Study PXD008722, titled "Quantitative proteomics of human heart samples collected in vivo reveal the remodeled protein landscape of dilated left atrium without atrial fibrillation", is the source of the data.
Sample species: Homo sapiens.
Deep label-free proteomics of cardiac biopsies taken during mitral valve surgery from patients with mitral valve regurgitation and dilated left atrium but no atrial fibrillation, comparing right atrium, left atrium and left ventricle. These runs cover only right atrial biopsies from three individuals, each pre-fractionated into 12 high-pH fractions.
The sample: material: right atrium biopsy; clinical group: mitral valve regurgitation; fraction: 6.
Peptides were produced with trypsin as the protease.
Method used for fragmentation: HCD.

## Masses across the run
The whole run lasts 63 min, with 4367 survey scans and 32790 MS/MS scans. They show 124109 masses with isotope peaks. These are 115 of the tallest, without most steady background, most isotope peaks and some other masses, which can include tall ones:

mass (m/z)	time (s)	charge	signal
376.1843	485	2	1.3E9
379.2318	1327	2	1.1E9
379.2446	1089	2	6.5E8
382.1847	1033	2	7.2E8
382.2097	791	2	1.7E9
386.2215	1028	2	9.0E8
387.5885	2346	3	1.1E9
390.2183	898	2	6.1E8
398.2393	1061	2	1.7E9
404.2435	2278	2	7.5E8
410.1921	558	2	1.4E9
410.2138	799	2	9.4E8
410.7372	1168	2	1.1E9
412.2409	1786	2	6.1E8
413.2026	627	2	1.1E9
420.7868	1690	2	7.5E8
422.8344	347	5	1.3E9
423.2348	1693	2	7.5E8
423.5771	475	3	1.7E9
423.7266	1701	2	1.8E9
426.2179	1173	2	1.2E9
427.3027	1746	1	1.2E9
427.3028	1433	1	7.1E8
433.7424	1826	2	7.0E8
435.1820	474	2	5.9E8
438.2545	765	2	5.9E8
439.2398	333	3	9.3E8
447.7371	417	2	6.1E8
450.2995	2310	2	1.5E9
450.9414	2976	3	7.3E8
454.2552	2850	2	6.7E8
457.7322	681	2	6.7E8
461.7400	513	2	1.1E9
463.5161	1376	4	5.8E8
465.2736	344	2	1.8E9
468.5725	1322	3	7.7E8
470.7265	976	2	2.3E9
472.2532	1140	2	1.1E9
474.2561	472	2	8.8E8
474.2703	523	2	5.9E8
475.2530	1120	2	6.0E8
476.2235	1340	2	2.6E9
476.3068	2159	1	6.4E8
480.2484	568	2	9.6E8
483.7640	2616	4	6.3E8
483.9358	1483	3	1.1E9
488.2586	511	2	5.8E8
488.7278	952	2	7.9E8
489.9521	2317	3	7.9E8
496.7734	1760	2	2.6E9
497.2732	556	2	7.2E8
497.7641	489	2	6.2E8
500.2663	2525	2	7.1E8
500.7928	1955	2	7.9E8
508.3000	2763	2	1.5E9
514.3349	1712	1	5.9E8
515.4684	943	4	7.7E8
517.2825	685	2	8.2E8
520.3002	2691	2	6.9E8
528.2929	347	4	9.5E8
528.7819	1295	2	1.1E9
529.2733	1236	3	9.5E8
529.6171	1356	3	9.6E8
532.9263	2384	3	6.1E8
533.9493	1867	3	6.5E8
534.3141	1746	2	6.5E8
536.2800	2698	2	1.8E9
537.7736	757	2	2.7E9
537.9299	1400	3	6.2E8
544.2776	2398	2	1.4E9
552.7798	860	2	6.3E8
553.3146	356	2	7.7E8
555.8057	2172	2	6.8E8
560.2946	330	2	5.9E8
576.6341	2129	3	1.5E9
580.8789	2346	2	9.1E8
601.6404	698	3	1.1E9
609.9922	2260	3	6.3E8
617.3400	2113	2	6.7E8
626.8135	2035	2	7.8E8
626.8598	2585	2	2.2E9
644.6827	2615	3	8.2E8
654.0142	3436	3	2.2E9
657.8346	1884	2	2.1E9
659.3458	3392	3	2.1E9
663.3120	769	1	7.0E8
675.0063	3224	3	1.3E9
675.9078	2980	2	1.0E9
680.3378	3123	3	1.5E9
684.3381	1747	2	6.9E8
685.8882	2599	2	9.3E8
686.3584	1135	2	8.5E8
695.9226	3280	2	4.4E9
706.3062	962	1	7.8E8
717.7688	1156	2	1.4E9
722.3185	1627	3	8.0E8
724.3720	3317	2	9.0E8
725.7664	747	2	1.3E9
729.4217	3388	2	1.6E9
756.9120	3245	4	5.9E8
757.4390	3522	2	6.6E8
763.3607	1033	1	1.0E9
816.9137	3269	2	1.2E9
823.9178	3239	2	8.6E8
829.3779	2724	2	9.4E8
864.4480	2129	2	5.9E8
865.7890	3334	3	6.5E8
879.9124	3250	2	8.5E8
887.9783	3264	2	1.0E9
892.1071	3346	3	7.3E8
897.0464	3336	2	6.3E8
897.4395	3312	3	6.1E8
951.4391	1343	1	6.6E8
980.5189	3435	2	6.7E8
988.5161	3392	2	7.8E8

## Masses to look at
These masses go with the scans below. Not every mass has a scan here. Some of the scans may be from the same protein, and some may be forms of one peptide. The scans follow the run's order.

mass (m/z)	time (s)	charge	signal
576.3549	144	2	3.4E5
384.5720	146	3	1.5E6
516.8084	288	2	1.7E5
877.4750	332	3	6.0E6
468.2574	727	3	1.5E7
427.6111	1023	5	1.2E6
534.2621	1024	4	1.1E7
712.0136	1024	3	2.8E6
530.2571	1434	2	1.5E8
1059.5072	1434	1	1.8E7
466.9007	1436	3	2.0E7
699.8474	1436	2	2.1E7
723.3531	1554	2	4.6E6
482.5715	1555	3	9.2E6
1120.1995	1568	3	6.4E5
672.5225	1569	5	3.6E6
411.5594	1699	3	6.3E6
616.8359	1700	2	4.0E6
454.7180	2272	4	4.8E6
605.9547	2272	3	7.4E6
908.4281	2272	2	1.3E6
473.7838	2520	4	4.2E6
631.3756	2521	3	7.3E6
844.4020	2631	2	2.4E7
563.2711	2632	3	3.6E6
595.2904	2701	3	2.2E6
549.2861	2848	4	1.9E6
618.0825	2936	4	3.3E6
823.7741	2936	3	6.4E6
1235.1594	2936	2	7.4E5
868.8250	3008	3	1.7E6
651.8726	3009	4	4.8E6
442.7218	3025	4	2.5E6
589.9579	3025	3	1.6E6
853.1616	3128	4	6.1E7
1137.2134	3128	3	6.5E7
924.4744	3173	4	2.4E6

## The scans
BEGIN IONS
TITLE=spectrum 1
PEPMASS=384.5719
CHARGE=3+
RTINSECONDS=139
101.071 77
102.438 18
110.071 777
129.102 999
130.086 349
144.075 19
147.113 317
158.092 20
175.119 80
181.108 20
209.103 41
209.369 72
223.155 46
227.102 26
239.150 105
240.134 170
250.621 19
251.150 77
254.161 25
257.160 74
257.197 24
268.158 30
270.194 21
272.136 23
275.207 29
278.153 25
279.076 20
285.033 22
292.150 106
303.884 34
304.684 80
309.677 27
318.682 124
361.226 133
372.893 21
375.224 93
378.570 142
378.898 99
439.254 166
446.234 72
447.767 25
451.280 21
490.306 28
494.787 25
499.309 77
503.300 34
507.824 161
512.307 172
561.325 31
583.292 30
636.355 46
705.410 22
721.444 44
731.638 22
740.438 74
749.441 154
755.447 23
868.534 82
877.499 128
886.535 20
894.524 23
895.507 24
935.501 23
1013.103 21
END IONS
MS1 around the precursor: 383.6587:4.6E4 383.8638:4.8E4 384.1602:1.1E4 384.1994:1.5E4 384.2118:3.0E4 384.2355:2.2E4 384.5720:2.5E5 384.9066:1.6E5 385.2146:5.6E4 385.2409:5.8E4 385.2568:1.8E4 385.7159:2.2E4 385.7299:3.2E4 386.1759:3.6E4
What each peak is: 147.11: y1 +K, 275.21: y2 +K, 451.28: y7²⁺, 507.82: y8²⁺ +L, 251.15: b2 +HL, 268.16: b4²⁺ +RQ, 636.36: b5 +T, 318.68: b5²⁺, 749.44: b6 +I, 375.22: b6²⁺, 877.50: b7 +Q, 439.25: b7²⁺, 503.30: b8²⁺ +K, 129.10: y1-H2O, 130.09: y1-NH3, 257.20: y2-H2O, 499.31: y8-NH3²⁺, 309.68: b5-H2O²⁺, 494.79: b8-NH3²⁺, 223.16: a2, 721.44: a6, 378.57: precursor-H2O³⁺, 378.90: precursor-NH3³⁺, 257.16: internal-QK, 270.19: internal-LR, 101.07: imm. Q, 110.07: imm. H
Top candidate: HLRQTIQKK (confidence 99%)

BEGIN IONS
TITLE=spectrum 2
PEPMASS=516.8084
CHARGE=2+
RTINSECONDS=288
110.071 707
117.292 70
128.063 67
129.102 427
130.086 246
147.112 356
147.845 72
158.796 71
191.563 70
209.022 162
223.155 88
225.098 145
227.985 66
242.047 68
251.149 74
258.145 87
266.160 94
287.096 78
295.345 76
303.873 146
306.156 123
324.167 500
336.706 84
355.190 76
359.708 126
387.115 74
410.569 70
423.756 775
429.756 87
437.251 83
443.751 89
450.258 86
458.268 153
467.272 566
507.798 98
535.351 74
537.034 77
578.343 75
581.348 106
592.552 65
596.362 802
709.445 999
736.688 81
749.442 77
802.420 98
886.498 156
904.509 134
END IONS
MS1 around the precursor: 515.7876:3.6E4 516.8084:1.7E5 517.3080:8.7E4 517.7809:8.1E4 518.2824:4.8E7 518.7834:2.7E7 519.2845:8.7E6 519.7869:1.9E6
What each peak is: 147.11: y1 +K, 596.36: y5, 709.45: y6 +I, 423.76: y7²⁺ +H, 467.27: y8²⁺ +S, 324.17: b3 +VSH, 437.25: b4 +I, 749.44: b7 +GRV, 886.50: b8 +H, 443.75: b8²⁺, 129.10: y1-H2O, 130.09: y1-NH3, 266.16: y2-H2O, 458.27: y8-H2O²⁺, 306.16: b3-H2O, 507.80: precursor-H2O²⁺, 223.16: internal-HI-CO, 225.10: internal-SH, 251.15: internal-HI, 450.26: internal-GRVH, 110.07: imm. H
Top candidate: VSHIGRVHK (confidence 99%)

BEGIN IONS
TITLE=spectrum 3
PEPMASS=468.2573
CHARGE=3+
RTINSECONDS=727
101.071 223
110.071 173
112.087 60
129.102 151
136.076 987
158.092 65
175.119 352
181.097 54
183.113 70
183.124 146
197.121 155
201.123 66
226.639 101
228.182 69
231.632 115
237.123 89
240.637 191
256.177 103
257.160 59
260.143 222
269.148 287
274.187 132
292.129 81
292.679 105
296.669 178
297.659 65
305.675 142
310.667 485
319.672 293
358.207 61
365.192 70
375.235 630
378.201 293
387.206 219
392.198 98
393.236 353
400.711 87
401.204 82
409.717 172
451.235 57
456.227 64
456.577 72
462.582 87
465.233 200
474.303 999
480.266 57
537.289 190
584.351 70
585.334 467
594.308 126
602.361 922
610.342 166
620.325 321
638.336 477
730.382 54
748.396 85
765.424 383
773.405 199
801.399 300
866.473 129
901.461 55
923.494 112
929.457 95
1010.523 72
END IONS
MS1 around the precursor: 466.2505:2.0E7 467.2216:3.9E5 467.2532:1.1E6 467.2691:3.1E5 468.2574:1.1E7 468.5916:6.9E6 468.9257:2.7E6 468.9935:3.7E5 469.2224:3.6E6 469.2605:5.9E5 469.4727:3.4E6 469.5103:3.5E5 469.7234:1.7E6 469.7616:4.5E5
What each peak is: 175.12: y1 +R, 274.19: y2 +V, 375.24: y3 +T, 474.30: y4 +V, 602.36: y5 +Q, 765.42: y6 +Y, 866.47: y7 +T, 923.49: y8 +G, 1010.52: y9 +S, 256.18: b2 +RV, 393.24: b3 +H, 197.12: b3²⁺, 480.27: b4 +S, 240.64: b4²⁺, 537.29: b5 +G, 269.15: b5²⁺, 638.34: b6 +T, 319.67: b6²⁺, 801.40: b7 +Y, 401.20: b7²⁺, 929.46: b8 +Q, 465.23: b8²⁺, 158.09: y1-NH3, 257.16: y2-NH3, 358.21: y3-NH3, 584.35: y5-H2O, 585.33: y5-NH3, 292.68: y5-H2O²⁺, 748.40: y6-NH3, 231.63: b4-H2O²⁺, 260.14: b5-H2O²⁺, 620.33: b6-H2O, 310.67: b6-H2O²⁺, 392.20: b7-H2O²⁺, 456.23: b8-H2O²⁺, 228.18: a2, 610.34: a6, 773.41: a7, 901.46: a8, 462.58: precursor-NH3³⁺, 183.11: internal-VT-H2O, 201.12: internal-VT, 292.13: internal-YQ, 101.07: imm. Q, 110.07: imm. H, 112.09: imm. R-NH3, 136.08: imm. Y
Top candidate: RVHSGTYQVTVR (confidence 99%)

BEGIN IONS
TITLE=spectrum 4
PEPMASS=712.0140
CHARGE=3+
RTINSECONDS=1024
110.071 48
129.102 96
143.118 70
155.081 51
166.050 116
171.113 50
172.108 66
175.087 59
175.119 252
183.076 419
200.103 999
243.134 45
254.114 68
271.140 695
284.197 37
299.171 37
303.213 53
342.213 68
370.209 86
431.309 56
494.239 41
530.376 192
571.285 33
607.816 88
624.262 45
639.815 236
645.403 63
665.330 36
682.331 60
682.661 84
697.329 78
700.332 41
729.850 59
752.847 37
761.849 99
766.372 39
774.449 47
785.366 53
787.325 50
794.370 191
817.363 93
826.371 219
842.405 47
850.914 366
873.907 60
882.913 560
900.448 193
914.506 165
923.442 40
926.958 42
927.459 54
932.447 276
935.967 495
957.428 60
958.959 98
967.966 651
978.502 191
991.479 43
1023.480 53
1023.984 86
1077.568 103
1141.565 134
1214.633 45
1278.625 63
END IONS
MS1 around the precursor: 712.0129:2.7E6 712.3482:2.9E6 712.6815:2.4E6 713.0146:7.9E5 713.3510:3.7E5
What each peak is: 175.12: y1 +R, 303.21: y2 +K, 431.31: y3 +K, 530.38: y4 +V, 645.40: y5 +D, 774.45: y6 +E, 978.50: y8 +GM[+15.9949], 1141.57: y9 +Y, 571.29: y9²⁺, 1278.63: y10 +H, 639.82: y10²⁺, 697.33: y11²⁺ +D, 761.85: y12²⁺ +E, 826.37: y13²⁺ +E, 882.91: y14²⁺ +L, 932.45: y15²⁺ +V, 967.97: y16²⁺ +A, 200.10: b2 +AQ, 271.14: b3 +A, 370.21: b4 +V, 914.51: y8-CH4SO, 1077.57: y9-CH4SO, 1214.63: y10-CH4SO, 607.82: y10-CH4SO²⁺, 665.33: y11-CH4SO²⁺, 729.85: y12-CH4SO²⁺, 752.85: y12-H2O²⁺, 794.37: y13-CH4SO²⁺, 817.36: y13-H2O²⁺, 850.91: y14-CH4SO²⁺, 873.91: y14-H2O²⁺, 900.45: y15-CH4SO²⁺, 923.44: y15-H2O²⁺, 935.97: y16-CH4SO²⁺, 958.96: y16-H2O²⁺, 1023.48: y17-NH3²⁺, 183.08: b2-NH3, 254.11: b3-NH3, 172.11: a2, 342.21: a4, 143.12: internal-AV-CO, 171.11: internal-AV, 243.13: internal-LE, 284.20: internal-AVL, 299.17: internal-QAV, 110.07: imm. H, 1023.98: y17-NH3²⁺+i
Top candidate: AQAVLEEDHYGM[+15.9949]EDVKKR (confidence 99%)

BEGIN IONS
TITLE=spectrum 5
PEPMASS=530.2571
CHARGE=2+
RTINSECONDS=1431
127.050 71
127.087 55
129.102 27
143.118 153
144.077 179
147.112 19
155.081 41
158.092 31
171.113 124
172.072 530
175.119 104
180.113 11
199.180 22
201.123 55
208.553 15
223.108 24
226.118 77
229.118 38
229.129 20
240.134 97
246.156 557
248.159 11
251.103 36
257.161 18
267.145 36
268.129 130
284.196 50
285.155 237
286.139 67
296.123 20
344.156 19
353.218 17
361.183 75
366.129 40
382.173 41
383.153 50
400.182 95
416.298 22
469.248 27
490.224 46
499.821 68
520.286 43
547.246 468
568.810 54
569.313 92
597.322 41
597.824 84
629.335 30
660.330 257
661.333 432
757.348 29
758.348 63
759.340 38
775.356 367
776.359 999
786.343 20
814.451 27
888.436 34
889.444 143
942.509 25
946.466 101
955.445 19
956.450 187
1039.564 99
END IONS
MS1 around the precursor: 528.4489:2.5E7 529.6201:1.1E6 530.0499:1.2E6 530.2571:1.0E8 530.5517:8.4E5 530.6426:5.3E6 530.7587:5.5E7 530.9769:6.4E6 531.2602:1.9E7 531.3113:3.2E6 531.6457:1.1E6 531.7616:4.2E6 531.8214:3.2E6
What each peak is: 175.12: y1 +R, 246.16: y2 +A, 361.18: y3 +D, 490.22: y4 +E, 547.25: y5 +G, 660.33: y6 +L, 775.36: y7 +D, 888.44: y8 +L, 172.07: b2 +NG, 285.16: b3 +L, 400.18: b4 +D, 158.09: y1-NH3, 229.13: y2-NH3, 344.16: y3-NH3, 757.35: y7-H2O, 267.15: b3-H2O, 268.13: b3-NH3, 382.17: b4-H2O, 383.15: b4-NH3, 144.08: a2, 257.16: a3, 143.12: internal-GL-CO, 171.11: internal-GL, 201.12: internal-LD-CO, 229.12: internal-LD, 286.14: internal-GLD
Top candidate: NGLDLGEDAR (confidence 99%)

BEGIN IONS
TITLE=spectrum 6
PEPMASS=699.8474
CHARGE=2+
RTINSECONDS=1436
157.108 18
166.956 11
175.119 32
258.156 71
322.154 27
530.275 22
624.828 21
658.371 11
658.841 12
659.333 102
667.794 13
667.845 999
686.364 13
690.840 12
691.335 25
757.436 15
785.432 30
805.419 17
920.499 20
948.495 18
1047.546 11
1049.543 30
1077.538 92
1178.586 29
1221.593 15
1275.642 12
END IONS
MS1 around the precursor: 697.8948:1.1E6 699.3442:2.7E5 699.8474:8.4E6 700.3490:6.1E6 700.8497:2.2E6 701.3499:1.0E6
What each peak is: 175.12: y1 +R, 322.15: y2 +M[+15.9949], 530.28: b4, 686.36: b6 +GV, 785.43: b7 +V, 948.50: b8 +Y, 1077.54: b9 +E, 157.11: y1-H2O, 258.16: y2-CH4SO, 805.42: y7-CH4SO, 1047.55: y9-CH4SO, 1178.59: y10-CH4SO, 658.37: a6, 757.44: a7, 920.50: a8, 1049.54: a9, 667.85: precursor-CH4SO²⁺, 690.84: precursor-H2O²⁺, 691.34: precursor-NH3²⁺
Top candidate: RMIEGVVYEM[+15.9949]R (confidence 99%)

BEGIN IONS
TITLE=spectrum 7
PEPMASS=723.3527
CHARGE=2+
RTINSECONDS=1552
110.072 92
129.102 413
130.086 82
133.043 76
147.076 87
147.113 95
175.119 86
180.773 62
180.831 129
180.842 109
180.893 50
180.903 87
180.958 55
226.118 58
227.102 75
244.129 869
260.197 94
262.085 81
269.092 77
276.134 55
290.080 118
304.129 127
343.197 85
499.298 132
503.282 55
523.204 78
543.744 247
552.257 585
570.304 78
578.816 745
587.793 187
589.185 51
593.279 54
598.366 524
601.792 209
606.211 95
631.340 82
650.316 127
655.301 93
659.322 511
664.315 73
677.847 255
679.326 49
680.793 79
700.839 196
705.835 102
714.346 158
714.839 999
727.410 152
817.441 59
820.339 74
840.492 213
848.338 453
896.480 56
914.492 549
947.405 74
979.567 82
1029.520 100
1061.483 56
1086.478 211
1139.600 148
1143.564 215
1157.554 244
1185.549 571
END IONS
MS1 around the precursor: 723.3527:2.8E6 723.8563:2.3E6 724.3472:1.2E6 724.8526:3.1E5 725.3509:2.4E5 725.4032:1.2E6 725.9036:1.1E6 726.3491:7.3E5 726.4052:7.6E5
What each peak is: 147.08: y1 +Q, 244.13: y2 +P, 343.20: y3 +V, 499.30: y4 +R, 598.37: y5 +V, 727.41: y6 +E, 840.49: y7 +L, 578.82: y9²⁺ +C[+57.0215]R, 290.08: b2 +C[+57.0215]E, 606.21: b4 +C[+57.0215]R, 848.34: b6 +LE, 947.41: b7 +V, 552.26: b8²⁺ +R, 601.79: b9²⁺ +V, 650.32: b10²⁺ +P, 226.12: y2-H2O, 227.10: y2-NH3, 979.57: y8-NH3, 1139.60: y9-NH3, 570.30: y9-NH3²⁺, 589.19: b4-NH3, 1086.48: b8-NH3, 543.74: b8-NH3²⁺, 1185.55: b9-NH3, 593.28: b9-NH3²⁺, 133.04: a1, 262.09: a2, 820.34: a6, 714.35: precursor-H2O²⁺, 714.84: precursor-NH3²⁺
Top candidate: C[+57.0215]EC[+57.0215]RLEVRVPQ (confidence 99%)

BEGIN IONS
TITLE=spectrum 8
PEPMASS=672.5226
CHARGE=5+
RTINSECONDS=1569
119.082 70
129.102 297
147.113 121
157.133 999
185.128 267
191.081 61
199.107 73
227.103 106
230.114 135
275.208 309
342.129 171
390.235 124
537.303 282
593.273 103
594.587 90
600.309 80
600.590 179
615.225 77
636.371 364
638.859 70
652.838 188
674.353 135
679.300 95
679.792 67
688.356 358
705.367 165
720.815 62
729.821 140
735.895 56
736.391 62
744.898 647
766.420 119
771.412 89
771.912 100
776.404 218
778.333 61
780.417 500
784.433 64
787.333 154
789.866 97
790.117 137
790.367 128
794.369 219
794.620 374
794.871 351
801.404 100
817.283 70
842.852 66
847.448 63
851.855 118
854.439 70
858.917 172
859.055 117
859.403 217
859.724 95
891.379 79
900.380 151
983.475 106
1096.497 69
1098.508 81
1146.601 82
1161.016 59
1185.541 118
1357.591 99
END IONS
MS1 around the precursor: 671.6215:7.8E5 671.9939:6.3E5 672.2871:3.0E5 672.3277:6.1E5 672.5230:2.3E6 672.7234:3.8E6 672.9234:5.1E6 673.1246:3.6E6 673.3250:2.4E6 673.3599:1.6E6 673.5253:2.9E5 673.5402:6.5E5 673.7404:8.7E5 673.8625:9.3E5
What each peak is: 147.11: y1 +K, 275.21: y2 +K, 390.24: y3 +D, 537.30: y4 +F, 636.37: y5 +V, 854.44: y6 +W[+31.9898], 983.48: y7 +E, 1098.51: y8 +D, 1185.54: y9 +S, 593.27: y9²⁺, 1357.59: y11 +GD, 679.30: y11²⁺, 729.82: y12²⁺ +T, 787.33: y13²⁺ +D, 851.86: y14²⁺ +E, 900.38: y15²⁺ +P, 600.59: y15³⁺, 859.06: y23³⁺, 185.13: b2 +AI, 784.43: b8, 638.86: b13²⁺, 744.90: b15²⁺ +PD, 780.42: b16²⁺ +A, 129.10: y1-H2O, 720.82: y12-H2O²⁺, 778.33: y13-H2O²⁺, 842.85: y14-H2O²⁺, 891.38: y15-H2O²⁺, 766.42: b8-H2O, 735.90: b15-H2O²⁺, 736.39: b15-NH3²⁺, 771.41: b16-H2O²⁺, 157.13: a2, 199.11: internal-PE-CO, 227.10: internal-PE, 230.11: internal-TQ, 342.13: internal-PED, 615.23: internal-PEDTGD, 771.91: b16-H2O²⁺+i
Top candidate: AITQGNKAPARPAPDAPEDTGDSDEW[+31.9898]VFDKK (confidence 90%)

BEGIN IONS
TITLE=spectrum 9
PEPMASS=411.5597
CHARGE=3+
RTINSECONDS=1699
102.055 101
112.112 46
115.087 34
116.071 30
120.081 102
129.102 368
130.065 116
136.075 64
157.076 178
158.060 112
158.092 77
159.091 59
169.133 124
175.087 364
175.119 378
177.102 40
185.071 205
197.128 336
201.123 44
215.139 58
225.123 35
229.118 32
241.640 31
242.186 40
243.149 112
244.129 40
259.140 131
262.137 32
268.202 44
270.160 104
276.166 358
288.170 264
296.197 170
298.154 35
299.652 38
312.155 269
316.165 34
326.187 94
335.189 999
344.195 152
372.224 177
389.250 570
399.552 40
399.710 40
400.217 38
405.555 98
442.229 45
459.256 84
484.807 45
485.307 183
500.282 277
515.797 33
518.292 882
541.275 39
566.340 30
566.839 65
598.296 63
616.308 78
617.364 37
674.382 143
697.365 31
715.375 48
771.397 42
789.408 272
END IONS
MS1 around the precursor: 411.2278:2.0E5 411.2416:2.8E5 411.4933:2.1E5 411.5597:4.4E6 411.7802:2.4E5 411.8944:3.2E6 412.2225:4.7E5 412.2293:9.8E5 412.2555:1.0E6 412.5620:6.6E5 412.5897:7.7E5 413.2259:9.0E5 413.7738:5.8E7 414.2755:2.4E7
What each peak is: 175.12: y1 +R, 276.17: y2 +T, 389.25: y3 +L, 518.29: y4 +E, 617.36: y5 +V, 674.38: y6 +G, 789.41: y7 +D, 459.26: y8²⁺ +K, 515.80: y9²⁺ +L, 316.17: b2 +W[+15.9949]L, 616.31: b5 +KDG, 715.38: b6 +V, 158.09: y1-NH3, 259.14: y2-NH3, 372.22: y3-NH3, 500.28: y4-H2O, 771.40: y7-H2O, 298.15: b2-H2O, 541.28: b4-H2O, 598.30: b5-H2O, 299.65: b5-H2O²⁺, 697.37: b6-H2O, 175.09: a1, 288.17: a2, 405.56: precursor-H2O³⁺, 197.13: internal-LT-H2O, 201.12: internal-VE-CO, 215.14: internal-LT, 229.12: internal-VE, 242.19: internal-LK, 244.13: internal-KD, 400.22: internal-KDGV, 102.06: imm. E, 159.09: imm. W
Top candidate: W[+15.9949]LKDGVELTR (confidence 90%)

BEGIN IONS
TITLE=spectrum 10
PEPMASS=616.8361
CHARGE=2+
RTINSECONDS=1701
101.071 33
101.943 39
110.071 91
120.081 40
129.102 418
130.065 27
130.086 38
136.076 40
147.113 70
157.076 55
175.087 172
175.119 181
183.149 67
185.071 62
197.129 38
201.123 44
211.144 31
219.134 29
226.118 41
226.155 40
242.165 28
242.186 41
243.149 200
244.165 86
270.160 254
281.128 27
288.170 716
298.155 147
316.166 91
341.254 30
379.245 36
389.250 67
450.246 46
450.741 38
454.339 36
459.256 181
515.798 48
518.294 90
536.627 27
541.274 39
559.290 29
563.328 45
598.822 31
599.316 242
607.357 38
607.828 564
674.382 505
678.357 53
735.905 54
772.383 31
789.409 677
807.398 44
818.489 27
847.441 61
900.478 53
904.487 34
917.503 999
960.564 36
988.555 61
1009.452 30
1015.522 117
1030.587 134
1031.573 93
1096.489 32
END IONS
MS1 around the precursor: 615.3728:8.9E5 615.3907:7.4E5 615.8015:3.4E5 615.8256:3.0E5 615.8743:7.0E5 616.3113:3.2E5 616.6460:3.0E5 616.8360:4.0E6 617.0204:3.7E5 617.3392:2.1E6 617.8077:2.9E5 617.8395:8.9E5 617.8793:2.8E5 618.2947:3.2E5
Same neutral mass as scan 9, at another charge and at about the same time. Recurring here: scan 9's b2, y1, y3, y4, y6, y7, y8²⁺ and y9²⁺.
What each peak is: 175.12: y1 +R, 389.25: y3 +LT, 518.29: y4 +E, 674.38: y6 +GV, 789.41: y7 +D, 917.50: y8 +K, 459.26: y8²⁺, 1030.59: y9 +L, 515.80: y9²⁺, 316.17: b2 +W[+15.9949]L, 559.29: b4 +KD, 772.38: y7-NH3, 900.48: y8-NH3, 450.25: y8-H2O²⁺, 450.74: y8-NH3²⁺, 298.16: b2-H2O, 541.27: b4-H2O, 175.09: a1, 288.17: a2, 607.83: precursor-H2O²⁺, 242.19: internal-LK
Top candidate: W[+15.9949]LKDGVELTR (confidence 90%)

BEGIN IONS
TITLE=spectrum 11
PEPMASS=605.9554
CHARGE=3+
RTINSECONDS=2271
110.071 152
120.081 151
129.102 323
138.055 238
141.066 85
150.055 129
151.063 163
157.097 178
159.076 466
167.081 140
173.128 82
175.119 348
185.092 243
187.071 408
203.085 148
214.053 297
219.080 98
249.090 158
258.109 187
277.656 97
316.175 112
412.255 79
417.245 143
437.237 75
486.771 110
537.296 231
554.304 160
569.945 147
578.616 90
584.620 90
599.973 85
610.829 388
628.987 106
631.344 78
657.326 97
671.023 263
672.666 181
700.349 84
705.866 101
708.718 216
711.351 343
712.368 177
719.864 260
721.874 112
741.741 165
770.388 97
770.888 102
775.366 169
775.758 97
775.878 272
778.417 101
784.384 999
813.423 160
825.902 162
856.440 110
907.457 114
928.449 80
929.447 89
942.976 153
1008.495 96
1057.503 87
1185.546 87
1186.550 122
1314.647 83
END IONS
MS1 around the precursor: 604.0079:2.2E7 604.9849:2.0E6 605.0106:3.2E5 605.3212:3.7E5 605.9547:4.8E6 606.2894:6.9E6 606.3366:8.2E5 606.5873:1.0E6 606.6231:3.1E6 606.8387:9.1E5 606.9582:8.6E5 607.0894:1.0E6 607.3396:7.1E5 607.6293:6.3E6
What each peak is: 175.12: y1 +R, 631.34: y4 +HYR, 316.18: y4²⁺, 437.24: y6²⁺ +LE, 486.77: y7²⁺ +V, 537.30: y8²⁺ +T, 610.83: y9²⁺ +F, 719.86: y10²⁺ +W[+31.9898], 784.38: y11²⁺ +E, 249.09: b2 +TM[+15.9949], 856.44: y6-NH3, 711.35: y10-NH3²⁺, 775.88: y11-NH3²⁺, 185.09: b2-CH4SO, 584.62: precursor-CH4SO³⁺, 110.07: imm. H, 120.08: imm. F
Top candidate: TM[+15.9949]EW[+31.9898]FTVLEHYRR (confidence 90%)

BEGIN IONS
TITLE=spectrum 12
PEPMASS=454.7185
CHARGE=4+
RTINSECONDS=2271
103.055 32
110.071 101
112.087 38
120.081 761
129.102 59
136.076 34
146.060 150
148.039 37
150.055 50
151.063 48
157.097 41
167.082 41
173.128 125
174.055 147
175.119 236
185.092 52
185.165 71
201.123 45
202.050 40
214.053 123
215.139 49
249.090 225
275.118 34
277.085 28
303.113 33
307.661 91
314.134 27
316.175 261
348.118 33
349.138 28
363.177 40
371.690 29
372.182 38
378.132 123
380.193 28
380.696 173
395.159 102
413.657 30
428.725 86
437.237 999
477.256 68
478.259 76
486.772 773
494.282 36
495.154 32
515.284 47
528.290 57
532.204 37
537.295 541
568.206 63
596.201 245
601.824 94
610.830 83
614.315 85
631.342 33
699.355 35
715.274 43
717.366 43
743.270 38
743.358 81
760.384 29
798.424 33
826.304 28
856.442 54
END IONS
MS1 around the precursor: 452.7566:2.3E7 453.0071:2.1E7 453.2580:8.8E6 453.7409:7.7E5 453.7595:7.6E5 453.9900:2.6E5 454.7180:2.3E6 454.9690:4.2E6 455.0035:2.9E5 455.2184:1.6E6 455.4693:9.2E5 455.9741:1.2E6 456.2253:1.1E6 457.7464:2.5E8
The same neutral mass as scan 11, at another charge and at about the same time. Shared peaks include that scan's b2, y1, y4, y4²⁺, y6²⁺, y7²⁺, y8²⁺ and y9²⁺.
What each peak is: 175.12: y1 +R, 494.28: y3 +YR, 631.34: y4 +H, 316.18: y4²⁺, 760.38: y5 +E, 380.70: y5²⁺, 437.24: y6²⁺ +L, 486.77: y7²⁺ +V, 537.30: y8²⁺ +T, 610.83: y9²⁺ +F, 249.09: b2 +TM[+15.9949], 378.13: b3 +E, 596.20: b4 +W[+31.9898], 743.27: b5 +F, 477.26: y3-NH3, 614.32: y4-NH3, 307.66: y4-NH3²⁺, 743.36: y5-NH3, 371.69: y5-H2O²⁺, 372.18: y5-NH3²⁺, 856.44: y6-NH3, 428.73: y6-NH3²⁺, 478.26: y7-NH3²⁺, 528.29: y8-H2O²⁺, 601.82: y9-H2O²⁺, 185.09: b2-CH4SO, 314.13: b3-CH4SO, 532.20: b4-CH4SO, 826.30: b6-H2O, 568.21: a4, 715.27: a5, 173.13: internal-TV-CO, 201.12: internal-TV, 277.09: internal-M[+15.9949]E, 348.12: internal-EW[+31.9898], 380.19: internal-LEH, 495.15: internal-M[+15.9949]EW[+31.9898], 110.07: imm. H, 112.09: imm. R-NH3, 120.08: imm. F, 136.08: imm. Y
Top candidate: TM[+15.9949]EW[+31.9898]FTVLEHYRR (confidence 90%)

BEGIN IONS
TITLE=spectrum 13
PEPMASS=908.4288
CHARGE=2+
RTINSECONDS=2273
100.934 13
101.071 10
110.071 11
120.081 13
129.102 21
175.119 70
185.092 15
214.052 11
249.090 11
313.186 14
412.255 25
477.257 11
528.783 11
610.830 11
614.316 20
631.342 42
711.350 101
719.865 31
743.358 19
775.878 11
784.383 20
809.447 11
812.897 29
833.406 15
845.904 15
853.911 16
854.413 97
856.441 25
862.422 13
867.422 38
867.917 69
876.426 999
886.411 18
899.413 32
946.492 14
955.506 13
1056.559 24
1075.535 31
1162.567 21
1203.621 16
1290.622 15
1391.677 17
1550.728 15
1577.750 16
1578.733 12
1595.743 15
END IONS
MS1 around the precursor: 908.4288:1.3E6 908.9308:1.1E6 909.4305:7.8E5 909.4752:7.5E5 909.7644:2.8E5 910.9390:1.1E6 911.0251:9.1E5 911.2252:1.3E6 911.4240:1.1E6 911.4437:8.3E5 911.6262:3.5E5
What each peak is: 175.12: y1 +R, 631.34: y4 +HYR, 610.83: y9²⁺, 719.87: y10²⁺ +W[+31.9898], 784.38: y11²⁺ +E, 249.09: b2 +TM[+15.9949], 477.26: y3-NH3, 614.32: y4-NH3, 743.36: y5-NH3, 856.44: y6-NH3, 955.51: y7-NH3, 1056.56: y8-NH3, 528.78: y8-NH3²⁺, 1203.62: y9-NH3, 711.35: y10-NH3²⁺, 1550.73: y11-NH3, 775.88: y11-NH3²⁺, 185.09: b2-CH4SO, 876.43: precursor-CH4SO²⁺, 110.07: imm. H, 120.08: imm. F
Top candidate: TM[+15.9949]EW[+31.9898]FTVLEHYRR (confidence 40%); or something unlisted (confidence 60%)

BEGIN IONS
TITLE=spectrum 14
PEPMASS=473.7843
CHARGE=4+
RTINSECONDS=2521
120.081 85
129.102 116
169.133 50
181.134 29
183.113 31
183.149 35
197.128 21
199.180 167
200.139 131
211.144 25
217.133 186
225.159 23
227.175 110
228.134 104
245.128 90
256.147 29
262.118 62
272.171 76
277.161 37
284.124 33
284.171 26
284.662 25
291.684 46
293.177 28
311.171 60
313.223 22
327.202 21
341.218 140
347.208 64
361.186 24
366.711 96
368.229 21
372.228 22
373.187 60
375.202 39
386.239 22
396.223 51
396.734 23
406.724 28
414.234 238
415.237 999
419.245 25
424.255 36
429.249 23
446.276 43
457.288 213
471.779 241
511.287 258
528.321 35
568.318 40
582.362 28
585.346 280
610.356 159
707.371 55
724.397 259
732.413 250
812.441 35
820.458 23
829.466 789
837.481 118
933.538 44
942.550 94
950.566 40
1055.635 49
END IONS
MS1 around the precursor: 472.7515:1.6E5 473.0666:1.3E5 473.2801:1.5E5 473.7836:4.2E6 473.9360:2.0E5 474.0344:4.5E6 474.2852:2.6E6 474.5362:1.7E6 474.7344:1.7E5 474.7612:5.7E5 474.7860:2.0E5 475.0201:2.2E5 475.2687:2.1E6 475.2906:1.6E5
What each peak is: 272.17: y2 +PR, 457.29: y4 +GK, 585.35: y5 +Q, 293.18: y5²⁺, 732.41: y6 +F, 366.71: y6²⁺, 829.47: y7 +P, 415.24: y7²⁺, 277.16: y7³⁺, 942.55: y8 +I, 471.78: y8²⁺, 1055.64: y9 +L, 528.32: y9²⁺, 414.23: b4, 511.29: b5 +P, 256.15: b5²⁺, 610.36: b6 +V, 724.40: b7 +N, 837.48: b8 +L, 419.25: b8²⁺, 950.57: b9 +L, 568.32: y5-NH3, 284.66: y5-NH3²⁺, 812.44: y7-NH3, 406.72: y7-NH3²⁺, 211.14: b2-NH3, 396.22: b4-H2O, 707.37: b7-NH3, 820.46: b8-NH3, 933.54: b9-NH3, 386.24: a4, 582.36: a6, 169.13: internal-PV-CO, 197.13: internal-PV, 199.18: internal-LL-CO, 200.14: internal-NL-CO, 217.13: internal-PF-CO, 227.18: internal-LL, 228.13: internal-NL, 245.13: internal-PF, 284.12: internal-GEP, 311.17: internal-PVN, 327.20: internal-VNL, 341.22: internal-NLL, 373.19: internal-PFQ, 424.26: internal-PVNL, 120.08: imm. F
Top candidate: KVGEPVNLLIPFQGKPR (confidence 99%)

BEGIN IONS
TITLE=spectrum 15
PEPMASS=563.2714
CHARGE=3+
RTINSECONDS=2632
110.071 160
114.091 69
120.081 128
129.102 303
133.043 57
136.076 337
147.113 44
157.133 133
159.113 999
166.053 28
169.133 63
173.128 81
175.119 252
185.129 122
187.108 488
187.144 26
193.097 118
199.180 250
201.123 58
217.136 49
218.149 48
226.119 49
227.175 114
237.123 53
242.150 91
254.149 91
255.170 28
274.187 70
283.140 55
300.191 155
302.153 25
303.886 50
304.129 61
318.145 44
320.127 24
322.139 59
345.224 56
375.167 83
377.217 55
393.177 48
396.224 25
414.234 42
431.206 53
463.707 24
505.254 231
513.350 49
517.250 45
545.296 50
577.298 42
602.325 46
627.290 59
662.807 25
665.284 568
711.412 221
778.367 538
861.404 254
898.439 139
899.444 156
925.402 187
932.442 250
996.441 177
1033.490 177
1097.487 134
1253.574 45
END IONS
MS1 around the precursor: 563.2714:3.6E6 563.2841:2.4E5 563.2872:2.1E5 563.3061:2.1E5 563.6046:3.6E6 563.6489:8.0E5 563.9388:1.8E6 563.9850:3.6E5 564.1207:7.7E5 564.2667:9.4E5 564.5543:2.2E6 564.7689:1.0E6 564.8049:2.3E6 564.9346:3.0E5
What each peak is: 175.12: y1 +R, 274.19: y2 +V, 345.22: y3 +A, 505.25: y4 +C[+57.0215], 665.28: y5 +C[+57.0215], 778.37: y6 +L, 925.40: y7 +M[+15.9949], 996.44: y8 +A, 1097.49: y9 +T, 187.11: b2 +SV, 300.19: b3 +I, 861.40: y7-CH4SO, 932.44: y8-CH4SO, 1033.49: y9-CH4SO, 1253.57: y11-CH4SO, 159.11: a2, 157.13: internal-IA-CO, 185.13: internal-IA, 242.15: internal-IAG, 304.13: internal-GYT-H2O, 320.13: internal-TAM[+15.9949], 322.14: internal-GYT, 393.18: internal-AGYT, 133.04: imm. C(cam), 136.08: imm. Y
Top candidate: SVIAGYTAM[+15.9949]LC[+57.0215]C[+57.0215]AVR (confidence 99%)

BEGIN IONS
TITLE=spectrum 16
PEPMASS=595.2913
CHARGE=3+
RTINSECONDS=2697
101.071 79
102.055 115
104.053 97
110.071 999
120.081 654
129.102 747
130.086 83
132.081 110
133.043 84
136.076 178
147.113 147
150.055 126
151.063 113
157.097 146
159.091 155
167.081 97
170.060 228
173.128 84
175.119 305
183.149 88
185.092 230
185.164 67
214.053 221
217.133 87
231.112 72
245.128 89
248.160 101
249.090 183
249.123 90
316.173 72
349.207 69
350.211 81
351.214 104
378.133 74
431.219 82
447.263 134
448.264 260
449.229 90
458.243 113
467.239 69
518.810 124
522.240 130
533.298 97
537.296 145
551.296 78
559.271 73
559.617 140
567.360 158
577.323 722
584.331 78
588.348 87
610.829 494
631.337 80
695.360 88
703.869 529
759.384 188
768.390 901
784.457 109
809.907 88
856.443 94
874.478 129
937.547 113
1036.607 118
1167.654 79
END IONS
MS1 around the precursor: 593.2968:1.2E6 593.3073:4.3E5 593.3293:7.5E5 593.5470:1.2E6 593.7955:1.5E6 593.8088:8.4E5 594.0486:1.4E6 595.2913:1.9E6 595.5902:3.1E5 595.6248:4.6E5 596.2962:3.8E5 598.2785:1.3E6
Against scan 11, this peptide measures about 31.99 Da lighter. The peaks in common include that scan's b2, y1, y4, y4²⁺, y8²⁺ and y9²⁺. Moved by the same mass, divided by the ion's charge: that scan's y10²⁺ to 703.87, y11²⁺ to 768.39.
What each peak is: 175.12: y1 +R, 631.34: y4 +HYR, 316.17: y4²⁺, 537.30: y8²⁺, 610.83: y9²⁺ +F, 703.87: y10²⁺ +W, 768.39: y11²⁺ +E, 249.09: b2 +TM[+15.9949], 378.13: b3 +E, 856.44: y6-NH3, 695.36: y10-NH3²⁺, 759.38: y11-H2O²⁺, 185.09: b2-CH4SO, 231.11: internal-FT-H2O, 249.12: internal-FT, 102.06: imm. E, 104.05: imm. M, 110.07: imm. H, 120.08: imm. F, 136.08: imm. Y, 159.09: imm. W
Top candidate: TM[+15.9949]EWFTVLEHYRR (confidence 99%)

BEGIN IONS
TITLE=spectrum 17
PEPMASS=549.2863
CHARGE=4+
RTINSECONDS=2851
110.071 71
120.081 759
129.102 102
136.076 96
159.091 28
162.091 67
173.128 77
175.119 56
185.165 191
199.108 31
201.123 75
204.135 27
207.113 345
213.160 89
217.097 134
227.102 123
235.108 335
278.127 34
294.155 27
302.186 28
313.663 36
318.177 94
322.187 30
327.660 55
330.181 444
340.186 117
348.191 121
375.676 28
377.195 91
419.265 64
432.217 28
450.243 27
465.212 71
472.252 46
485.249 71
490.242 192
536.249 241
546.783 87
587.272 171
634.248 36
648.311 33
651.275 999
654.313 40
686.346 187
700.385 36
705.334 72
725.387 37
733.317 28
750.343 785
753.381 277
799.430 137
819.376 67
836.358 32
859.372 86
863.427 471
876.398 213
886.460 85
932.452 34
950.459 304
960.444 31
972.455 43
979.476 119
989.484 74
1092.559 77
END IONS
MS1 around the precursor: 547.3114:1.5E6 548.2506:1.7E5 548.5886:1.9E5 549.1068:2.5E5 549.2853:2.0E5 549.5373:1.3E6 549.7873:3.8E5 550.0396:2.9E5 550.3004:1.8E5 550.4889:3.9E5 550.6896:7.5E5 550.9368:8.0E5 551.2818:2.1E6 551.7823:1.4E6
What each peak is: 175.12: y1 +R, 322.19: y2 +F, 485.25: y3 +Y, 648.31: y4 +Y, 705.33: y5 +G, 819.38: y6 +N, 876.40: y7 +G, 989.48: y8 +I, 278.13: b4²⁺, 654.31: b5 +V, 327.66: b5²⁺, 753.38: b6 +V, 377.20: b6²⁺, 979.48: b8 +PE, 490.24: b8²⁺, 1092.56: b9 +L, 546.78: b9²⁺, 859.37: y7-NH3, 972.46: y8-NH3, 725.39: a6, 340.19: internal-PEL, 110.07: imm. H, 120.08: imm. F, 136.08: imm. Y
Top candidate: RTHC[+57.0215]VVPELIIGNGYYFR (confidence 99%)

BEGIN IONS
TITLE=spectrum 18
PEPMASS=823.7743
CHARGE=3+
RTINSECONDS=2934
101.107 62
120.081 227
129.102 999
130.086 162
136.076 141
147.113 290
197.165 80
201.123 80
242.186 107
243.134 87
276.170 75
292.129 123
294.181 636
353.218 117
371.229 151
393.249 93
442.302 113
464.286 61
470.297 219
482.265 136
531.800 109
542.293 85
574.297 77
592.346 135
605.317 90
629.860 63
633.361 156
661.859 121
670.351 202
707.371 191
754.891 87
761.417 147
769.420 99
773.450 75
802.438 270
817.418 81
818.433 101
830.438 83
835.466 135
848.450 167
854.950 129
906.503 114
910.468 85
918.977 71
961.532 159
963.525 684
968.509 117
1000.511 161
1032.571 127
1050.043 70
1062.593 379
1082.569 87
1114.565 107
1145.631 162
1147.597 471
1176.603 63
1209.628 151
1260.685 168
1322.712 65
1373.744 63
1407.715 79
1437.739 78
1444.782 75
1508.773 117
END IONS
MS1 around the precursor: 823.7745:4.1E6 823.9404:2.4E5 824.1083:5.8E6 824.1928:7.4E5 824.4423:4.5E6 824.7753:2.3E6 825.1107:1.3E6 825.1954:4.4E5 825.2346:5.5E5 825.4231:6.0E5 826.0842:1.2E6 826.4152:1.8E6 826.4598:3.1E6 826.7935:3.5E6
What each peak is: 147.11: y1 +K, 294.18: y2 +F, 393.25: y3 +V, 464.29: y4 +A, 592.35: y5 +Q, 707.37: y6 +D, 835.47: y7 +K, 906.50: y8 +A, 963.53: y9 +G, 482.27: y9²⁺, 1062.59: y10 +V, 531.80: y10²⁺, 1209.63: y11 +M[+15.9949], 605.32: y11²⁺, 1322.71: y12 +L, 661.86: y12²⁺, 1437.74: y13 +D, 1508.77: y14 +A, 754.89: y14²⁺, 854.95: y16²⁺ +SI, 918.98: y17²⁺ +Q, 1000.51: y18²⁺ +Y, 1050.04: y19²⁺ +V, 1114.57: y20²⁺ +E, 242.19: b2 +KL, 371.23: b3 +E, 470.30: b4 +V, 633.36: b5 +Y, 761.42: b6 +Q, 848.45: b7 +S, 961.53: b8 +I, 1032.57: b9 +A, 1147.60: b10 +D, 574.30: b10²⁺, 1260.69: b11 +L, 1407.72: b12 +M[+15.9949], 129.10: y1-H2O, 130.09: y1-NH3, 276.17: y2-H2O, 818.43: y7-NH3, 1145.63: y11-CH4SO, 629.86: y12-CH4SO²⁺, 1373.74: y13-CH4SO, 1444.78: y14-CH4SO, 910.47: y17-NH3²⁺, 968.51: y18-CH4SO²⁺, 1082.57: y20-CH4SO²⁺, 353.22: b3-H2O, 830.44: b7-H2O, 101.11: a1, 442.30: a4, 802.44: precursor-CH4SO³⁺, 201.12: internal-SI, 243.13: internal-LE, 292.13: internal-YQ, 120.08: imm. F, 136.08: imm. Y
Top candidate: KLEVYQSIADLM[+15.9949]VGAKDQAVFK (confidence 99%)

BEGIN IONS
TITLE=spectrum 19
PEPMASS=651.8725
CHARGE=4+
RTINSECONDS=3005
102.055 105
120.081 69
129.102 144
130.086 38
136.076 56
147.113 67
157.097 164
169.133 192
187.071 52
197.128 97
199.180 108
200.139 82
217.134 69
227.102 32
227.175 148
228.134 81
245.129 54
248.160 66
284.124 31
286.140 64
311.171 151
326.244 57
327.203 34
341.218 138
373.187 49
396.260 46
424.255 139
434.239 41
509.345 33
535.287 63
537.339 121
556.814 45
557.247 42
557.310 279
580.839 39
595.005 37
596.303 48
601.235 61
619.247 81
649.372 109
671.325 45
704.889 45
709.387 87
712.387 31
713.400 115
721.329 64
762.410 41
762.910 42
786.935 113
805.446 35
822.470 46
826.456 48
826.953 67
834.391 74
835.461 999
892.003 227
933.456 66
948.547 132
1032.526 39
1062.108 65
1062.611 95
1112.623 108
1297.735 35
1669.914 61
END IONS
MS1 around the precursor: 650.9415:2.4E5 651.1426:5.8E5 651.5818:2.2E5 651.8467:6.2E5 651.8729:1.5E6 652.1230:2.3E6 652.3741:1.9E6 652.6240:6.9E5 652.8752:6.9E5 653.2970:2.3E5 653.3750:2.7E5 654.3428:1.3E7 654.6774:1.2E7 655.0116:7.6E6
What each peak is: 147.11: y1 +K, 248.16: y2 +T, 434.24: y3 +W, 535.29: y4 +T, 762.41: y6 +QV, 1112.62: y9 +PRP, 556.81: y9²⁺, 1297.74: y11 +GK, 649.37: y11²⁺, 713.40: y12²⁺ +Q, 786.94: y13²⁺ +F, 1669.91: y14 +P, 835.46: y14²⁺, 557.31: y14³⁺, 892.00: y15²⁺ +I, 595.01: y15³⁺, 948.55: y16²⁺ +L, 1062.11: y18²⁺ +NL, 157.10: b2 +VG, 286.14: b3 +E, 596.30: b6 +PVN, 709.39: b7 +L, 822.47: b8 +L, 130.09: y1-NH3, 704.89: y12-NH3²⁺, 826.46: y14-H2O²⁺, 826.95: y14-NH3²⁺, 805.45: b8-NH3, 129.10: a2, 169.13: internal-PV-CO, 187.07: internal-GE, 197.13: internal-PV, 199.18: internal-LL-CO, 200.14: internal-NL-CO, 217.13: internal-PF-CO, 227.10: internal-EP, 227.18: internal-LL, 228.13: internal-NL, 245.13: internal-PF, 284.12: internal-GEP, 311.17: internal-PVN, 327.20: internal-VNL, 341.22: internal-NLL, 373.19: internal-PFQ, 424.26: internal-PVNL, 537.34: internal-PVNLL, 102.06: imm. E, 120.08: imm. F, 1062.61: y18²⁺+i
Top candidate: VGEPVNLLIPFQGKPRPQVTWTK (confidence 99%)

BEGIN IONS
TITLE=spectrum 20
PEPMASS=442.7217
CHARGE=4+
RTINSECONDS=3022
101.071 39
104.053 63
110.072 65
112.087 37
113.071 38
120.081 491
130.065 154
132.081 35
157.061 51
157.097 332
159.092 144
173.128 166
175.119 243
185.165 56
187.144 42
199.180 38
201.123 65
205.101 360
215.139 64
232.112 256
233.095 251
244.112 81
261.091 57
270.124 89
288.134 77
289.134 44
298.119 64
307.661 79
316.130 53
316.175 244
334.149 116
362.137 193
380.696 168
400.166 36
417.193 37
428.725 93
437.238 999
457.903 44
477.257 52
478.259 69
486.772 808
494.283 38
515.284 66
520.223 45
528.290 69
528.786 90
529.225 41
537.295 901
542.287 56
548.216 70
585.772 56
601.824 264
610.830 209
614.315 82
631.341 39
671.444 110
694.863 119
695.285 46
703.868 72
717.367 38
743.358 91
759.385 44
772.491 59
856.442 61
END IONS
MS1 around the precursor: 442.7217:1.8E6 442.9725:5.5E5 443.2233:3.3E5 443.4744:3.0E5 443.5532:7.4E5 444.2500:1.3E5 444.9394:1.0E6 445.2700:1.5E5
Against scan 16, this peptide measures about 15.99 Da lighter. Recurring here: that scan's y1, y4, y4²⁺, y8²⁺, y9²⁺ and y10²⁺. Shifted by that mass: scan 16's b2 to 233.10, b3 to 362.14.
What each peak is: 175.12: y1 +R, 494.28: y3 +YR, 631.34: y4 +H, 316.18: y4²⁺, 380.70: y5²⁺ +E, 437.24: y6²⁺ +L, 486.77: y7²⁺ +V, 537.30: y8²⁺ +T, 610.83: y9²⁺ +F, 703.87: y10²⁺ +W, 233.10: b2 +TM, 362.14: b3 +E, 548.22: b4 +W, 695.29: b5 +F, 477.26: y3-NH3, 614.32: y4-NH3, 307.66: y4-NH3²⁺, 743.36: y5-NH3, 856.44: y6-NH3, 428.73: y6-NH3²⁺, 478.26: y7-NH3²⁺, 528.29: y8-H2O²⁺, 528.79: y8-NH3²⁺, 601.82: y9-H2O²⁺, 694.86: y10-H2O²⁺, 759.39: y11-H2O²⁺, 205.10: a2, 520.22: a4, 173.13: internal-TV-CO, 201.12: internal-TV, 261.09: internal-ME, 288.13: internal-EW-CO, 298.12: internal-EW-H2O, 316.13: internal-EW, 104.05: imm. M, 110.07: imm. H, 112.09: imm. R-NH3, 120.08: imm. F, 159.09: imm. W
Top candidate: TMEWFTVLEHYRR (confidence 99%)

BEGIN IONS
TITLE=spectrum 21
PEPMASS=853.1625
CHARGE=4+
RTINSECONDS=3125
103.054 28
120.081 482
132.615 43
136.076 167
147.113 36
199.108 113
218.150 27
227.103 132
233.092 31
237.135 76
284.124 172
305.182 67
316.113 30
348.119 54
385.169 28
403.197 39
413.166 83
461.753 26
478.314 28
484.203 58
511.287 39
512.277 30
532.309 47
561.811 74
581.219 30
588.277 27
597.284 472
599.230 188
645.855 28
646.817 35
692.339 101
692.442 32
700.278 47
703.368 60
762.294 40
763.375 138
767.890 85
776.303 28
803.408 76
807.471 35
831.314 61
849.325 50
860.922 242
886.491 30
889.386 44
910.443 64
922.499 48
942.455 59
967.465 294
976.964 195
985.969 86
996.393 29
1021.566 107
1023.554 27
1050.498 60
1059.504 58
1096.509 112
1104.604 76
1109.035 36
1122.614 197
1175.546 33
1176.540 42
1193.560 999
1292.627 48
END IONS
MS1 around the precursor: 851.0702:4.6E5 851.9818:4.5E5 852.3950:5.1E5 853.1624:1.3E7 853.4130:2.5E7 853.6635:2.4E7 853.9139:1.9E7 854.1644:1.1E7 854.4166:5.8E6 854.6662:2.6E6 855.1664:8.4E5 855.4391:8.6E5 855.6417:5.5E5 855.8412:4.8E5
What each peak is: 147.11: y1 +K, 218.15: y2 +A, 305.18: y3 +S, 532.31: y5 +NL, 692.34: y6 +C[+57.0215], 763.38: y7 +A, 910.44: y8 +F, 967.47: y9 +G, 1096.51: y10 +E, 1193.56: y11 +P, 597.28: y11²⁺, 1292.63: y12 +V, 646.82: y12²⁺, 237.14: b2 +VH, 478.31: b4 +KL, 692.44: b6 +TI, 807.47: b7 +D, 922.50: b8 +D, 461.75: b8²⁺, 1021.57: b9 +V, 511.29: b9²⁺, 1122.61: b10 +T, 561.81: b10²⁺, 645.86: b12²⁺ +PA, 703.37: b13²⁺ +D, 767.89: b14²⁺ +E, 803.41: b15²⁺ +A, 860.92: b16²⁺ +D, 942.46: b17²⁺ +Y, 985.97: b18²⁺ +S, 1059.50: b19²⁺ +F, 1109.04: b20²⁺ +V, 1175.55: y11-H2O, 1176.54: y11-NH3, 588.28: y11-H2O²⁺, 1104.60: b10-H2O, 976.96: b18-H2O²⁺, 1050.50: b19-H2O²⁺, 199.11: internal-TP, 227.10: internal-PE, 284.12: internal-PAD, 316.11: internal-ADE, 385.17: internal-TPAD, 413.17: internal-PADE, 484.20: internal-PADEA, 599.23: internal-PADEAD, 120.08: imm. F, 136.08: imm. Y
Top candidate: VHKLTIDDVTPADEADYSFVPEGFAC[+57.0215]NLSAK (confidence 99%)

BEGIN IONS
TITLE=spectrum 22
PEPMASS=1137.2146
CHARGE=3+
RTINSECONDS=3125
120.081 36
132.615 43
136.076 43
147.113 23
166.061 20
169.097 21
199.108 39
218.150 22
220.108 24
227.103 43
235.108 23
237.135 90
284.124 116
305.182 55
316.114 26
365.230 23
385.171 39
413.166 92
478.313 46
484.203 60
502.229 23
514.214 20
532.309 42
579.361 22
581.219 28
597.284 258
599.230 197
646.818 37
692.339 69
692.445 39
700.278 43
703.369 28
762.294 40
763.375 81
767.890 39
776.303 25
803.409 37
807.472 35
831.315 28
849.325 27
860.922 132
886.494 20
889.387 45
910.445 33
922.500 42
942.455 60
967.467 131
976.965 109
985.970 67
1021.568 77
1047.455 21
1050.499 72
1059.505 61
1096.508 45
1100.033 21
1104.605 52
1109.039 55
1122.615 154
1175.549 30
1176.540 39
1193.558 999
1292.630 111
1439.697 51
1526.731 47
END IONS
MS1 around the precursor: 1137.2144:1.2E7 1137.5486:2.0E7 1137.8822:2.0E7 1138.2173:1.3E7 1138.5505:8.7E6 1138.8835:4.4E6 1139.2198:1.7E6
The same neutral mass as scan 21, at another charge and at about the same time. The peaks in common include scan 21's y7, y8, y9, y10, y11, y11²⁺, y12 and y12²⁺.
What each peak is: 147.11: y1 +K, 218.15: y2 +A, 305.18: y3 +S, 532.31: y5 +NL, 692.34: y6 +C[+57.0215], 763.38: y7 +A, 910.45: y8 +F, 967.47: y9 +G, 1096.51: y10 +E, 1193.56: y11 +P, 597.28: y11²⁺, 1292.63: y12 +V, 646.82: y12²⁺, 1439.70: y13 +F, 1526.73: y14 +S, 237.14: b2 +VH, 365.23: b3 +K, 478.31: b4 +L, 579.36: b5 +T, 692.45: b6 +I, 807.47: b7 +D, 922.50: b8 +D, 1021.57: b9 +V, 1122.62: b10 +T, 703.37: b13²⁺ +PAD, 767.89: b14²⁺ +E, 803.41: b15²⁺ +A, 860.92: b16²⁺ +D, 942.46: b17²⁺ +Y, 985.97: b18²⁺ +S, 1059.51: b19²⁺ +F, 1109.04: b20²⁺ +V, 1175.55: y11-H2O, 1176.54: y11-NH3, 1104.61: b10-H2O, 976.97: b18-H2O²⁺, 1050.50: b19-H2O²⁺, 1100.03: b20-H2O²⁺, 169.10: internal-PA, 199.11: internal-TP, 227.10: internal-PE, 235.11: internal-SF, 284.12: internal-PAD, 316.11: internal-ADE, 385.17: internal-TPAD, 413.17: internal-PADE, 484.20: internal-PADEA, 502.23: internal-PEGFA, 599.23: internal-PADEAD, 120.08: imm. F, 136.08: imm. Y
Top candidate: VHKLTIDDVTPADEADYSFVPEGFAC[+57.0215]NLSAK (confidence 99%)

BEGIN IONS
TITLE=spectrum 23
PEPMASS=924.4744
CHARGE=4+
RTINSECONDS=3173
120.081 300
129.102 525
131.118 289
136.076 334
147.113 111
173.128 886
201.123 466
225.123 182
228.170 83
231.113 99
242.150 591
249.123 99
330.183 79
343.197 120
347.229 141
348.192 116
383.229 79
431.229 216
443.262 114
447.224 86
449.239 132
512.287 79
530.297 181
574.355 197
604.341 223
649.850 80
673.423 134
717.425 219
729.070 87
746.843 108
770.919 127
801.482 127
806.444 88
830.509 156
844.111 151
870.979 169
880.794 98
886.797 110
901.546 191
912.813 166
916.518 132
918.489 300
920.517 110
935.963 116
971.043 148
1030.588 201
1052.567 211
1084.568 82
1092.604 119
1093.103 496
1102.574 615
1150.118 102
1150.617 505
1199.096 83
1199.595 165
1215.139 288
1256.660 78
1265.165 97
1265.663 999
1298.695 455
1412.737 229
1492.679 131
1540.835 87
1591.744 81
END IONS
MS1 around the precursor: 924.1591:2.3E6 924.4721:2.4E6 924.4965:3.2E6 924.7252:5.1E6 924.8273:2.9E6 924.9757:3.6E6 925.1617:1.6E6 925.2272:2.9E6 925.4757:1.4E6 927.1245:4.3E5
What each peak is: 147.11: y1 +K, 347.23: y3 +TV, 574.36: y5 +NL, 673.42: y6 +V, 801.48: y7 +Q, 1102.57: y10 +GED, 1298.70: y12 +PV, 649.85: y12²⁺, 1412.74: y13 +N, 1540.84: y14 +K, 770.92: y14²⁺, 870.98: y16²⁺ +TV, 920.52: y17²⁺ +V, 971.04: y18²⁺ +T, 1052.57: y19²⁺ +Y, 201.12: b2 +SI, 348.19: b3 +F, 449.24: b4 +T, 1492.68: b14, 746.84: b14²⁺, 1591.74: b15 +V, 1199.10: b22²⁺, 129.10: y1-H2O, 228.17: y2-H2O, 1084.57: y10-H2O, 1093.10: y20-H2O²⁺, 330.18: b3-H2O, 431.23: b4-H2O, 530.30: b5-H2O, 173.13: a2, 231.11: internal-FT-H2O, 249.12: internal-FT, 443.26: internal-TVKN, 120.08: imm. F, 136.08: imm. Y, 1199.60: b22²⁺+i
Top candidate: SIFTVEGAEKEDEGVYTVTVKNPVGEDQVNLTVK (confidence 99%)

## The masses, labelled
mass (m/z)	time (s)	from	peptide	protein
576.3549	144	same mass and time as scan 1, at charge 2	HLRQTIQKK	MYBPC3
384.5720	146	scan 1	HLRQTIQKK	MYBPC3
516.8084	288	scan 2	VSHIGRVHK	MYBPC3
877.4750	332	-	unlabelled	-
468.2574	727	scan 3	RVHSGTYQVTVR	MYBPC3
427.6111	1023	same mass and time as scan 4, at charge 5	AQAVLEEDHYGM[+15.9949]EDVKKR	LONP1
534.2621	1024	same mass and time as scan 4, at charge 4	AQAVLEEDHYGM[+15.9949]EDVKKR	LONP1
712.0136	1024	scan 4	AQAVLEEDHYGM[+15.9949]EDVKKR	LONP1
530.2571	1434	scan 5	NGLDLGEDAR	MYBPC3
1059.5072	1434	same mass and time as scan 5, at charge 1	NGLDLGEDAR	MYBPC3
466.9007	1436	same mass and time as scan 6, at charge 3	RMIEGVVYEM[+15.9949]R	MYBPC3
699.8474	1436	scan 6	RMIEGVVYEM[+15.9949]R	MYBPC3
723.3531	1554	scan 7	C[+57.0215]EC[+57.0215]RLEVRVPQ	MYBPC3
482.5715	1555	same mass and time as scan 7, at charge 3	C[+57.0215]EC[+57.0215]RLEVRVPQ	MYBPC3
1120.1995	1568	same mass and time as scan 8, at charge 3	AITQGNKAPARPAPDAPEDTGDSDEW[+31.9898]VFDKK	MYBPC3
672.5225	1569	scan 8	AITQGNKAPARPAPDAPEDTGDSDEW[+31.9898]VFDKK	MYBPC3
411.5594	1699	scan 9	W[+15.9949]LKDGVELTR	MYBPC3
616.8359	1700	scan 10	W[+15.9949]LKDGVELTR	MYBPC3
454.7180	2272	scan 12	TM[+15.9949]EW[+31.9898]FTVLEHYRR	MYBPC3
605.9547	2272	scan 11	TM[+15.9949]EW[+31.9898]FTVLEHYRR	MYBPC3
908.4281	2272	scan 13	TM[+15.9949]EW[+31.9898]FTVLEHYRR (only a guess)	MYBPC3, if the peptide is right
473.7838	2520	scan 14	KVGEPVNLLIPFQGKPR	MYBPC3
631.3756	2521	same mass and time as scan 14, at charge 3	KVGEPVNLLIPFQGKPR	MYBPC3
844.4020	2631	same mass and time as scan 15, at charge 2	SVIAGYTAM[+15.9949]LC[+57.0215]C[+57.0215]AVR	MYBPC3
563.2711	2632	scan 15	SVIAGYTAM[+15.9949]LC[+57.0215]C[+57.0215]AVR	MYBPC3
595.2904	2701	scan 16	TM[+15.9949]EWFTVLEHYRR	MYBPC3
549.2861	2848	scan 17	RTHC[+57.0215]VVPELIIGNGYYFR	MYBPC3
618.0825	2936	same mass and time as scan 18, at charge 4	KLEVYQSIADLM[+15.9949]VGAKDQAVFK	MYBPC3
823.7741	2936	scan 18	KLEVYQSIADLM[+15.9949]VGAKDQAVFK	MYBPC3
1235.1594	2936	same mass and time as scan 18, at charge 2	KLEVYQSIADLM[+15.9949]VGAKDQAVFK	MYBPC3
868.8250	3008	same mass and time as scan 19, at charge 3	VGEPVNLLIPFQGKPRPQVTWTK	MYBPC3
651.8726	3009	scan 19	VGEPVNLLIPFQGKPRPQVTWTK	MYBPC3
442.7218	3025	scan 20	TMEWFTVLEHYRR	MYBPC3
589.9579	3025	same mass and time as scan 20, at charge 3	TMEWFTVLEHYRR	MYBPC3
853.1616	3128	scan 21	VHKLTIDDVTPADEADYSFVPEGFAC[+57.0215]NLSAK	MYBPC3
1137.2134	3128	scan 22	VHKLTIDDVTPADEADYSFVPEGFAC[+57.0215]NLSAK	MYBPC3
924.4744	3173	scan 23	SIFTVEGAEKEDEGVYTVTVKNPVGEDQVNLTVK	MYBPC3

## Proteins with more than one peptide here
- Scans 1, 2, 3, 5, 6, 7, 8, 9, 10, 11, 12, 14, 15, 16, 17, 18, 19, 20, 21, 22 and 23: 16 peptides of Myosin-binding protein C, cardiac-type (MYBPC3, Q14896). These scans cover residues 486-495, 544-565, 592-628, 686-716, 734-767, 835-845, 978-1009, 1037-1048, 1109-1138, 1191-1205, 1217-1226 and 1264-1274 of its 1274 residues. Scan 13 may belong here too.